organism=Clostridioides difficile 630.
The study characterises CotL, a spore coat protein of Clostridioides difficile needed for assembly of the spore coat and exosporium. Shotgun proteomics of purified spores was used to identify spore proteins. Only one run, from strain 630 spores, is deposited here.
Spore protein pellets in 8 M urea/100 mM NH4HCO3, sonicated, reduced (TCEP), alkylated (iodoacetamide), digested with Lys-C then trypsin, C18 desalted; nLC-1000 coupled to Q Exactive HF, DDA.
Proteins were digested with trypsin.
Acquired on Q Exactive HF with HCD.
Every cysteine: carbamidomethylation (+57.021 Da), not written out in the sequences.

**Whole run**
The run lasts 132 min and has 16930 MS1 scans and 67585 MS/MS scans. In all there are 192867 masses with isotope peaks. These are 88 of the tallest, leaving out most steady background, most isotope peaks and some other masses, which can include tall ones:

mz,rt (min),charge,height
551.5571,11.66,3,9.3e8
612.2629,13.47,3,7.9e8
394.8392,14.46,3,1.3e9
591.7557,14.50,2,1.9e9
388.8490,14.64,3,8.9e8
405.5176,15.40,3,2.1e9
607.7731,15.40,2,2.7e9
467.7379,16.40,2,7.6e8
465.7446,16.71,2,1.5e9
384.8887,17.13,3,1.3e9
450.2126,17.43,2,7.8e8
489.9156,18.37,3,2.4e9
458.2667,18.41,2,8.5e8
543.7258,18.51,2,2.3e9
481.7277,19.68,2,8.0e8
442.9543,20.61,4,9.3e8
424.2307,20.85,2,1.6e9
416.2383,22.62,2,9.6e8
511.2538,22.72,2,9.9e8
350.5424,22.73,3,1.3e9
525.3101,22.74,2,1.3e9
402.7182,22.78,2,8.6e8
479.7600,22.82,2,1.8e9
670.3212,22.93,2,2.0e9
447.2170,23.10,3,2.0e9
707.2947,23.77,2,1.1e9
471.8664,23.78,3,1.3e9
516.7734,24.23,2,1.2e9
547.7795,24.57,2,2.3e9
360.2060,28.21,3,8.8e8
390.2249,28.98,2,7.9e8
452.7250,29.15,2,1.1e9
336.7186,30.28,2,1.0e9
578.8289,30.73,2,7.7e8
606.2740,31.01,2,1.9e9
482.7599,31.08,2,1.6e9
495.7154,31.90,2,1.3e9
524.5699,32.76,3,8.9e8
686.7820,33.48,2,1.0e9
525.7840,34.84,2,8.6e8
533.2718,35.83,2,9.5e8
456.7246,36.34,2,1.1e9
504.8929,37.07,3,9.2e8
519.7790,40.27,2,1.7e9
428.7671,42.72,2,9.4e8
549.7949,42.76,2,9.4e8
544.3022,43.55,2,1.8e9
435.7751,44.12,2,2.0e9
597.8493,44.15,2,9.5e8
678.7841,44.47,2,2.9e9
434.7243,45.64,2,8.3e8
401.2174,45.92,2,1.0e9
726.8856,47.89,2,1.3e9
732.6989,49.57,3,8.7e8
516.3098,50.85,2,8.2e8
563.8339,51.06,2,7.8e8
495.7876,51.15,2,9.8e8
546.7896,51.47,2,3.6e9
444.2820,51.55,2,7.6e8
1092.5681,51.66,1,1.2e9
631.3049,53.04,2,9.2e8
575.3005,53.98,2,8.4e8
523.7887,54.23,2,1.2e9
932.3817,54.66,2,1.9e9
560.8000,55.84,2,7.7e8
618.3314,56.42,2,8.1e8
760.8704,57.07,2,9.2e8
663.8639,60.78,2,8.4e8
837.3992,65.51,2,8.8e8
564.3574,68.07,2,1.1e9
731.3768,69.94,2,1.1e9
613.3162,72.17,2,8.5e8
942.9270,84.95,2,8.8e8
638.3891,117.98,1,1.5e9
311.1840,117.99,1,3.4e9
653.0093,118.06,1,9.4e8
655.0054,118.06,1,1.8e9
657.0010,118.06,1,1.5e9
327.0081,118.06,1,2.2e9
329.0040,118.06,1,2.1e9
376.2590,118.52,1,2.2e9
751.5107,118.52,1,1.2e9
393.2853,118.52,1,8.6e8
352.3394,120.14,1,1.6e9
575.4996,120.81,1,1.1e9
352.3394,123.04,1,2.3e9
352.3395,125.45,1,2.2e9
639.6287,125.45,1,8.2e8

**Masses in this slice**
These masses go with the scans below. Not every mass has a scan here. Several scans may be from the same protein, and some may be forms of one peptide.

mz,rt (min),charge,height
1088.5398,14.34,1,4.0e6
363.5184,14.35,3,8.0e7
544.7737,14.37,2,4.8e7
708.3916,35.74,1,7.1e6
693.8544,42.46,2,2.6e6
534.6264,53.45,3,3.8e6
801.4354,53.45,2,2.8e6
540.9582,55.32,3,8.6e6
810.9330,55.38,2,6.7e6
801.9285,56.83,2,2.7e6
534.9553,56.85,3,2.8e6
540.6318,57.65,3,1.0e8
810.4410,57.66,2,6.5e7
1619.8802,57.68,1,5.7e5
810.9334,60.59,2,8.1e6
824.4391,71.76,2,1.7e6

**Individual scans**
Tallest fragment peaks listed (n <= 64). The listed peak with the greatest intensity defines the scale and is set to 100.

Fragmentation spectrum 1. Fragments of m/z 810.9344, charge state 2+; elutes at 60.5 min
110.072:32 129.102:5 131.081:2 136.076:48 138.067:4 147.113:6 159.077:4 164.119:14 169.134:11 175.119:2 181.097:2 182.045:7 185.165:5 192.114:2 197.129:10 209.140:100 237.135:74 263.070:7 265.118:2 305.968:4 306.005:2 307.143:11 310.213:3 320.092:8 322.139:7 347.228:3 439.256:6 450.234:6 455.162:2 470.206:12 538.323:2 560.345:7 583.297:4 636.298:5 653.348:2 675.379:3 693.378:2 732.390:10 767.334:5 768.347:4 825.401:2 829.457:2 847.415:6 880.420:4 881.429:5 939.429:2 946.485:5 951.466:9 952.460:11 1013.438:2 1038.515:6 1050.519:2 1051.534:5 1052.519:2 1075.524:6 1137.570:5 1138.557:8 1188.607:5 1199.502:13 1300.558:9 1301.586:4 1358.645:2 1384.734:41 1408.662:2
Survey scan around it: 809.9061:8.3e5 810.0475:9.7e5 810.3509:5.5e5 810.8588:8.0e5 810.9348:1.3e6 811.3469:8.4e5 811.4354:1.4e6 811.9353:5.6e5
Assignment: HVPVIEVDGN[Deamidated]NVTVK
Estimated confidence: 80%
Alternative assignments: HVPVIEVDGNN[Deamidated]VTVK (confidence 5%)
The fragments leave the site open.
Peak labels, taking the likeliest candidate: 110.072 immonium H, 129.102 y1-H2O, 147.113 y1, 169.134 internal-VP-CO, 197.129 internal-VP, 209.140 a2, 237.135 b2, 310.213 internal-PVI, 347.228 y3, 439.256 internal-PVIE, 538.323 internal-PVIEV, 560.345 y5, 653.348 internal-PVIEVD, 675.379 b6, 732.390 y7, 847.415 y8, 946.485 b9, 1075.524 y10, 1188.607 y11, 1358.645 b13-NH3, 1384.734 y13

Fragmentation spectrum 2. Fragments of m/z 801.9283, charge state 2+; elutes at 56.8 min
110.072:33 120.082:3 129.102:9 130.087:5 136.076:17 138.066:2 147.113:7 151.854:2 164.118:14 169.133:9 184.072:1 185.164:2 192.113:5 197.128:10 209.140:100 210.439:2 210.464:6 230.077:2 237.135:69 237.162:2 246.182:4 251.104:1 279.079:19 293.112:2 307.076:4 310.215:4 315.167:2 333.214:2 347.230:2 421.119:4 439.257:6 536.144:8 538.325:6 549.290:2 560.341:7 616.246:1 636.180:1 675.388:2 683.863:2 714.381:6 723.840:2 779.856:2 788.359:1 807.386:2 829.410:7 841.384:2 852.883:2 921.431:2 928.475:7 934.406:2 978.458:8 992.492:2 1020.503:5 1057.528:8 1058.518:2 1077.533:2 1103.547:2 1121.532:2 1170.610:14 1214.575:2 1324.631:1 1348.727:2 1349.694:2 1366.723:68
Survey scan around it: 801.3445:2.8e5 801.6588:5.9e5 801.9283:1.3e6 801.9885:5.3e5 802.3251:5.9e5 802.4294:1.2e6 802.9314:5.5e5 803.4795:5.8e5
Assignment: HVPVIEVDGN[Ammonia-loss]NVTVK
Estimated confidence: 70%
Peak labels: 110.072 immonium H, 129.102 y1-H2O, 130.087 y1-NH3, 147.113 y1, 169.133 internal-VP-CO, 197.128 internal-VP, 209.140 a2, 237.135 b2, 246.182 y2, 310.215 internal-PVI, 315.167 internal-NVT, 347.230 y3, 439.257 internal-PVIE, 538.325 internal-PVIEV, 560.341 y5, 675.388 b6, 683.863 y13^2, 714.381 y7, 829.410 y8, 928.475 y9, 1057.528 y10, 1170.610 y11, 1348.727 y13-H2O, 1349.694 y13-NH3, 1366.723 y13

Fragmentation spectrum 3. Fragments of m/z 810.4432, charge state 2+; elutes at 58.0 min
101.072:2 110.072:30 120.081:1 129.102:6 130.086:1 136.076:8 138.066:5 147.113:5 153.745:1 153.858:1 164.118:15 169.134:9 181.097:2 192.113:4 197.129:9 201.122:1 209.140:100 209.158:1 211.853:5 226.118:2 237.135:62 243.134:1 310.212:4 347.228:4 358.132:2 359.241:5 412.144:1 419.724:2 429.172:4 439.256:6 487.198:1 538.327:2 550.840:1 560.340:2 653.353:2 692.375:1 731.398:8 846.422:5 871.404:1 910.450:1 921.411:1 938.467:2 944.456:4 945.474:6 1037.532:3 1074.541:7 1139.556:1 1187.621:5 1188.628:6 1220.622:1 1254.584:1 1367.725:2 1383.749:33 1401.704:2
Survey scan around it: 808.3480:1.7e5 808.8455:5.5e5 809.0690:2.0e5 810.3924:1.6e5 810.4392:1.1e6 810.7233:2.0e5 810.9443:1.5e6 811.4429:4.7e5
Assignment: HVPVIEVDGNNVTVK
Estimated confidence: 99%
Peak labels: 110.072 immonium H, 129.102 y1-H2O, 130.086 y1-NH3, 147.113 y1, 169.134 internal-VP-CO, 197.129 internal-VP, 201.122 internal-VT, 209.140 a2, 237.135 b2, 243.134 internal-IE, 310.212 internal-PVI, 347.228 y3, 439.256 internal-PVIE, 538.327 internal-PVIEV, 560.340 y5, 653.353 internal-PVIEVD, 692.375 y13^2, 731.398 y7, 846.422 y8, 1074.541 y10, 1187.621 y11, 1188.628 y11 isotope, 1383.749 y13

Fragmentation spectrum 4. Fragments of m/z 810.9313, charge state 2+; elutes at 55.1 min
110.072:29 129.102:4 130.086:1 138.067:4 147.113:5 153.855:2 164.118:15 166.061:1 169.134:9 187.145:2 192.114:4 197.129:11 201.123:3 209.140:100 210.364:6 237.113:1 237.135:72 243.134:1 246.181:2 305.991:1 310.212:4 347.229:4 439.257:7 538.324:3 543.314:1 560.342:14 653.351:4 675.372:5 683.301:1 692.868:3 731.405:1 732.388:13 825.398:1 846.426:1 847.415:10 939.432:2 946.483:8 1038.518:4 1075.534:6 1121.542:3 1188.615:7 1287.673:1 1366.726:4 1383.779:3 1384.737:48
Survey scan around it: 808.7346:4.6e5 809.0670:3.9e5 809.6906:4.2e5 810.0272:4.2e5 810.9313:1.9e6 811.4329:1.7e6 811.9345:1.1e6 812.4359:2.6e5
Relative to scan 3, this peptide measures about 0.98 Da heavier. Shared peaks include that scan's b2, y1, y3 and y5. Moved by the same mass: that scan's y7 to 732.388, y8 to 847.415, y10 to 1075.534, y11 to 1188.615, y13 to 1384.737.
Assignment: HVPVIEVDGN[Deamidated]NVTVK
Estimated confidence: 98%
Peak labels: 110.072 immonium H, 129.102 y1-H2O, 130.086 y1-NH3, 147.113 y1, 169.134 internal-VP-CO, 197.129 internal-VP, 201.123 internal-VT, 209.140 a2, 237.135 b2, 243.134 internal-IE, 246.181 y2, 310.212 internal-PVI, 347.229 y3, 439.257 internal-PVIE, 538.324 internal-PVIEV, 543.314 y5-NH3, 560.342 y5, 653.351 internal-PVIEVD, 675.372 b6, 692.868 y13^2, 732.388 y7, 847.415 y8, 946.483 b9, 1075.534 y10, 1188.615 y11, 1287.673 y12, 1366.726 y13-H2O, 1384.737 y13

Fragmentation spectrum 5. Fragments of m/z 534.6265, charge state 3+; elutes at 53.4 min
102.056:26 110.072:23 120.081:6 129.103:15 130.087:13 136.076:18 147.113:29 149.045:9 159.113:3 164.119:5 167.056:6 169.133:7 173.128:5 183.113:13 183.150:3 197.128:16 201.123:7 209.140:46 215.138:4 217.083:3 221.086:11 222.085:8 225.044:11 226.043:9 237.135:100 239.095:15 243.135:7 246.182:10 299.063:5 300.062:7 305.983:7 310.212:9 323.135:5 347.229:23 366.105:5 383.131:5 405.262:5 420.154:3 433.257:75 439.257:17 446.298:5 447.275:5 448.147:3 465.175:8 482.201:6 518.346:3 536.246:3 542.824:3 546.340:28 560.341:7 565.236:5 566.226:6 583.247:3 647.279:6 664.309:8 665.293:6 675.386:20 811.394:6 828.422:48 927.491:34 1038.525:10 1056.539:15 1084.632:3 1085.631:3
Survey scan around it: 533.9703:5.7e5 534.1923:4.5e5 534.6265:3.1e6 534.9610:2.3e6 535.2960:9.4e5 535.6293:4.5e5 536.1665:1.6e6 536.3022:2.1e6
Against scan 3, the neutral mass is about 18.01 Da lighter. Recurring here: that scan's b2, y1, y3 and y5. Shifted by that mass: that scan's y8 to 828.422, y10 to 1056.539.
Assignment: HVPVIEVD[Dehydrated]GNNVTVK
Estimated confidence: 85%
Peak labels: 102.056 immonium E, 110.072 immonium H, 129.103 y1-H2O, 130.087 y1-NH3, 147.113 y1, 169.133 internal-VP-CO, 173.128 internal-VT-CO, 183.113 internal-VT-H2O, 197.128 internal-VP, 201.123 internal-VT, 209.140 a2, 215.138 y4-NH3^2, 237.135 b2, 243.135 internal-IE, 246.182 y2, 310.212 internal-PVI, 347.229 y3, 383.131 internal-D[Dehydrated]GNN, 405.262 a4, 433.257 b4, 439.257 internal-PVIE, 446.298 y4, 518.346 a5, 546.340 b5, 560.341 y5, 675.386 b6, 811.394 y8-NH3, 828.422 y8, 927.491 y9, 1038.525 y10-H2O, 1056.539 y10

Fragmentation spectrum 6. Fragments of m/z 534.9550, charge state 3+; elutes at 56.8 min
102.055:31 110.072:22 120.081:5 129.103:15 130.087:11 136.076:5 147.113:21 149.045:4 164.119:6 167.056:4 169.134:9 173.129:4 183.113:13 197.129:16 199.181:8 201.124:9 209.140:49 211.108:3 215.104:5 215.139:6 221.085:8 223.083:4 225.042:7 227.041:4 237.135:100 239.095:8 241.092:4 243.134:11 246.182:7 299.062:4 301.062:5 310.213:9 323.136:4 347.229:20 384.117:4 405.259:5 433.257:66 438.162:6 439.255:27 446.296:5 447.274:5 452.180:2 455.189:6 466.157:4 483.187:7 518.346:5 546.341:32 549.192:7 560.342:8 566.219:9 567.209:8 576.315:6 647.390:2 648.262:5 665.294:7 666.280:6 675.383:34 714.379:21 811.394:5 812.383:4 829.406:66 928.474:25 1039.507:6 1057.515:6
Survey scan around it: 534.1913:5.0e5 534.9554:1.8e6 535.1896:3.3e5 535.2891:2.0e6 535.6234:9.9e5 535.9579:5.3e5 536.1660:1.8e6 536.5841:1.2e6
Against scan 3, the neutral mass is about 17.03 Da lighter. Shared peaks include scan 3's b2, y1, y3 and y5. Moved by the same mass: scan 3's y7 to 714.379, y8 to 829.406, y10 to 1057.515.
Assignment: HVPVIEVDGN[Ammonia-loss]NVTVK
Estimated confidence: 70%
Peak labels: 102.055 immonium E, 110.072 immonium H, 129.103 y1-H2O, 130.087 y1-NH3, 147.113 y1, 169.134 internal-VP-CO, 173.129 internal-VT-CO, 183.113 internal-VT-H2O, 197.129 internal-VP, 201.124 internal-VT, 209.140 a2, 215.104 internal-VD, 215.139 y4-NH3^2, 237.135 b2, 243.134 internal-IE, 246.182 y2, 310.213 internal-PVI, 347.229 y3, 384.117 internal-DGN[Ammonia-loss]N, 405.259 a4, 433.257 b4, 439.255 internal-PVIE, 446.296 y4, 518.346 a5, 546.341 b5, 560.342 y5, 647.390 a6, 675.383 b6, 714.379 y7, 811.394 y8-H2O, 812.383 y8-NH3, 829.406 y8, 928.474 y9, 1039.507 y10-H2O, 1057.515 y10

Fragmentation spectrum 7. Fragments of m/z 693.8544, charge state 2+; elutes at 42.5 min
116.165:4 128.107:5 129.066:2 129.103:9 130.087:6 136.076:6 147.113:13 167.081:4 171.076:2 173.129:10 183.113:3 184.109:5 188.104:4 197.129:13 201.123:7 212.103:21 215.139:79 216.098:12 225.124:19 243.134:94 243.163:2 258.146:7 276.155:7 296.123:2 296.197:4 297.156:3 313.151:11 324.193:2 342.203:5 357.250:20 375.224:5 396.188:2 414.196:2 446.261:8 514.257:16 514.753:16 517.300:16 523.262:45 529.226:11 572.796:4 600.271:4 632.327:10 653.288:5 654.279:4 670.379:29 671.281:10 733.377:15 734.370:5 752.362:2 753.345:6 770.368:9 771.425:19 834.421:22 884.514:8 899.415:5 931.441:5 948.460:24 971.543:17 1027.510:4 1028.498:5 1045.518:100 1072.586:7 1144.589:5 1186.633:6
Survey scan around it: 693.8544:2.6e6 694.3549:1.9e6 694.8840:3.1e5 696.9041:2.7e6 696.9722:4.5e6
Assignment: ELVPNTTDAAVEK
Estimated confidence: 90%
Peak labels: 129.103 y1-H2O, 130.087 y1-NH3, 147.113 y1, 184.109 internal-PN-CO, 188.104 internal-NT-CO, 197.129 internal-VP, 212.103 internal-PN, 215.139 a2, 216.098 internal-NT, 225.124 b2-H2O, 243.134 b2, 258.146 y2-H2O, 276.155 y2, 313.151 internal-PNT, 324.193 b3-H2O, 342.203 b3, 375.224 y3, 414.196 internal-PNTT, 446.261 y4, 514.257 y10-H2O^2, 514.753 y10-NH3^2, 517.300 y5, 523.262 y10^2, 529.226 internal-PNTTD, 572.796 y11^2, 632.327 y6, 733.377 y7, 834.421 y8, 931.441 y9-NH3, 948.460 y9, 1027.510 y10-H2O, 1028.498 y10-NH3, 1045.518 y10, 1144.589 y11

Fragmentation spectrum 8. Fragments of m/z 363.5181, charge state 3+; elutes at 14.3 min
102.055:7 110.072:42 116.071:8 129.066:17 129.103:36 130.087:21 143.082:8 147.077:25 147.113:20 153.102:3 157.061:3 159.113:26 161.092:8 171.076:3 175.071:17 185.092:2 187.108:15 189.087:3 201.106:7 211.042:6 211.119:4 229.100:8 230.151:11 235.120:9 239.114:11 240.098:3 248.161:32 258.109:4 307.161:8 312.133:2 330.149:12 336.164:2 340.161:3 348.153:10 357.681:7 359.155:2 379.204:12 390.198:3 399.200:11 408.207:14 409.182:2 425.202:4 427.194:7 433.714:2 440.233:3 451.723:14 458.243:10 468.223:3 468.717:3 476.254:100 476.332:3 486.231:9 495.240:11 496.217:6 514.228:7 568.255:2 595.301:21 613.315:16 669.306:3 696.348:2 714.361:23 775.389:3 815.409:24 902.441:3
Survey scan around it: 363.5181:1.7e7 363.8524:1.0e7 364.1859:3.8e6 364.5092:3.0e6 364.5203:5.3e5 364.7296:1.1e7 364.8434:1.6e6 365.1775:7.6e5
Assignment: VSSTTHPMTK
Estimated confidence: 99%
Peak labels: 110.072 immonium H, 116.071 y2-NH3^2, 129.103 y1-H2O, 130.087 y1-NH3, 147.077 internal-SS-CO, 147.113 y1, 157.061 internal-SS-H2O, 159.113 a2, 161.092 internal-ST-CO, 171.076 internal-ST-H2O, 175.071 internal-SS, 187.108 b2, 189.087 internal-ST, 201.106 internal-PM-CO, 211.119 internal-TH-CO, 229.100 internal-PM, 230.151 y2-H2O, 235.120 internal-HP, 239.114 internal-TH, 248.161 y2, 307.161 y5^2, 330.149 internal-PMT, 340.161 internal-TTH, 357.681 y6^2, 379.204 y3, 399.200 y7-H2O^2, 408.207 y7^2, 427.194 internal-STTH, 451.723 y8^2, 458.243 y4-H2O, 476.254 y4, 486.231 y9-H2O^2, 495.240 y9^2, 595.301 y5-H2O, 613.315 y5, 696.348 y6-H2O, 714.361 y6, 815.409 y7, 902.441 y8

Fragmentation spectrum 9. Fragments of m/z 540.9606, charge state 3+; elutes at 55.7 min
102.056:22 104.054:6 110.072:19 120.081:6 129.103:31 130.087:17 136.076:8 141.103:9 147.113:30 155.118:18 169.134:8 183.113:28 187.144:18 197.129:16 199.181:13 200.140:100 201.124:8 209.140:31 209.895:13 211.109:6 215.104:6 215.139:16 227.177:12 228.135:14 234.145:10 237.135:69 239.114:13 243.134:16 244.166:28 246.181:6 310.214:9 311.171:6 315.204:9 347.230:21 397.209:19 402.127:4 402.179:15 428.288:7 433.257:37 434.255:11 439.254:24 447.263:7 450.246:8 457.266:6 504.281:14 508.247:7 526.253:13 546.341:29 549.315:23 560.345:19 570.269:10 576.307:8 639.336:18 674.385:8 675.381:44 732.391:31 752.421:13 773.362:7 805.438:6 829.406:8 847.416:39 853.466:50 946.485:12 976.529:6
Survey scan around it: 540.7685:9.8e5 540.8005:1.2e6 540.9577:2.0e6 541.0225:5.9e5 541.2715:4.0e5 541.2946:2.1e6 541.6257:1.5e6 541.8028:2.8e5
The same neutral mass and time as scan 4, whose b2, b6, b9, y2, y3, y5, y7 and y8 recur. So it is probably the same peptide, though this scan can't settle it alone.
Assignment: no peptide assigned

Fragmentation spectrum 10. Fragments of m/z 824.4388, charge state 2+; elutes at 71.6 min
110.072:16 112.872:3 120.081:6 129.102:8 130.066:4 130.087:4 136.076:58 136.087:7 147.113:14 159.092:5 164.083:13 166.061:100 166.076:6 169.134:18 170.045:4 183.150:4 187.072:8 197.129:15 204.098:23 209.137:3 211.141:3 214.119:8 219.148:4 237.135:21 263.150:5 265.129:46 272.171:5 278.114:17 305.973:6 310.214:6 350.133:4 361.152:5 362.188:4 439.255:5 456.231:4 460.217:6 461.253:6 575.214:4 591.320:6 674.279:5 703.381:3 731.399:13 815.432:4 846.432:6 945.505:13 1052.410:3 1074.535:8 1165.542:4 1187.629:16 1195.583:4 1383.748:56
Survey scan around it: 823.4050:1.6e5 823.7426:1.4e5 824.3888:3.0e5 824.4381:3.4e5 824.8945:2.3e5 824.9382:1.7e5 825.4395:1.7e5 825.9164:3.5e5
Relative to scan 3, this peptide measures about 27.99 Da heavier. Recurring here: scan 3's y1, y7, y8, y10, y11 and y13. Moved by the same mass: scan 3's b2 to 265.129.
Assignment: [Formyl]-HVPVIEVDGNNVTVK
Estimated confidence: 90%
Peak labels: 110.072 immonium H, 129.102 y1-H2O, 130.087 y1-NH3, 147.113 y1, 166.061 b1, 169.134 internal-VP-CO, 197.129 internal-VP, 214.119 internal-NV, 237.135 a2, 265.129 b2, 310.214 internal-PVI, 362.188 b3, 439.255 internal-PVIE, 461.253 b4, 703.381 b6, 731.399 y7, 815.432 prec-H2O^2, 846.432 y8, 945.505 y9, 1074.535 y10, 1187.629 y11, 1383.748 y13

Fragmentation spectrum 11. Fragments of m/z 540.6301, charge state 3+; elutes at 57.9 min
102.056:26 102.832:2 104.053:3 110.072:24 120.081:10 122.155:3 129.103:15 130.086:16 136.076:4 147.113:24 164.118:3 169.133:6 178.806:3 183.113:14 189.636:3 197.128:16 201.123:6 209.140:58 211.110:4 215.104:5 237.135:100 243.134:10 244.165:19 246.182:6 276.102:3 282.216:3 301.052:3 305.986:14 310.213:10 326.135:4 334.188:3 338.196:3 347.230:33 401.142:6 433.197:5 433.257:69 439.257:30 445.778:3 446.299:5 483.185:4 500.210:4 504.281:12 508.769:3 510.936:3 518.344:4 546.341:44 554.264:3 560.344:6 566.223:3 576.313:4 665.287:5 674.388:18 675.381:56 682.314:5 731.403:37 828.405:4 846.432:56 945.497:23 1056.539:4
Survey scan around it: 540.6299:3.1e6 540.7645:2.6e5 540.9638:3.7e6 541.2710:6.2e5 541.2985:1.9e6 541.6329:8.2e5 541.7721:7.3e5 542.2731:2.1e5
Same neutral mass as scan 3, at another charge and at about the same time. Recurring here: that scan's b2, y1, y3, y5, y7 and y8.
Assignment: HVPVIEVDGNNVTVK
Estimated confidence: 99%
Peak labels: 102.056 immonium E, 110.072 immonium H, 129.103 y1-H2O, 130.086 y1-NH3, 147.113 y1, 169.133 internal-VP-CO, 183.113 internal-VT-H2O, 197.128 internal-VP, 201.123 internal-VT, 209.140 a2, 215.104 internal-VD, 237.135 b2, 243.134 internal-IE, 246.182 y2, 310.213 internal-PVI, 334.188 b3, 338.196 b6^2, 347.230 y3, 401.142 internal-DGNN, 433.257 b4, 439.257 internal-PVIE, 446.299 y4, 518.344 a5, 546.341 b5, 560.344 y5, 674.388 y6, 675.381 b6, 731.403 y7, 846.432 y8, 945.497 y9, 1056.539 y10-H2O

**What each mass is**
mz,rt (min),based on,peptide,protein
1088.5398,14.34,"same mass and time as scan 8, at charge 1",VSSTTHPMTK,rbo
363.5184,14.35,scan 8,VSSTTHPMTK,rbo
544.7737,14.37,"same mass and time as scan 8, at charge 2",VSSTTHPMTK,rbo
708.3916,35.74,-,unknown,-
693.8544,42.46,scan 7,ELVPNTTDAAVEK,rbo
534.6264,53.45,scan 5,HVPVIEVD[Dehydrated]GNNVTVK,rbo
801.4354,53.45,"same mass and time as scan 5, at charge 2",HVPVIEVD[Dehydrated]GNNVTVK,rbo
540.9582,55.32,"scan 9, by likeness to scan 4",HVPVIEVDGN[Deamidated]NVTVK,rbo
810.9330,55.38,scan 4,HVPVIEVDGN[Deamidated]NVTVK,rbo
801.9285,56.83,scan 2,HVPVIEVDGN[Ammonia-loss]NVTVK (uncertain),"rbo, if the peptide is right"
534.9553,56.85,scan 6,HVPVIEVDGN[Ammonia-loss]NVTVK (uncertain),"rbo, if the peptide is right"
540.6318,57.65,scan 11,HVPVIEVDGNNVTVK,rbo
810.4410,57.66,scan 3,HVPVIEVDGNNVTVK,rbo
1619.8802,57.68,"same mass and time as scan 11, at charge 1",HVPVIEVDGNNVTVK,rbo
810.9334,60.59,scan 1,HVPVIEVDGN[Deamidated]NVTVK (site uncertain),rbo
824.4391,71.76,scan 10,[Formyl]-HVPVIEVDGNNVTVK,rbo

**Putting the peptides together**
- Scans 1, 3, 4, 5, 7, 8, 10 and 11: 3 peptides of Desulfoferrodoxin (rbo, Q18A22). These scans cover residues 36-73 of its 128 residues. Scans 2 and 6 may belong here too.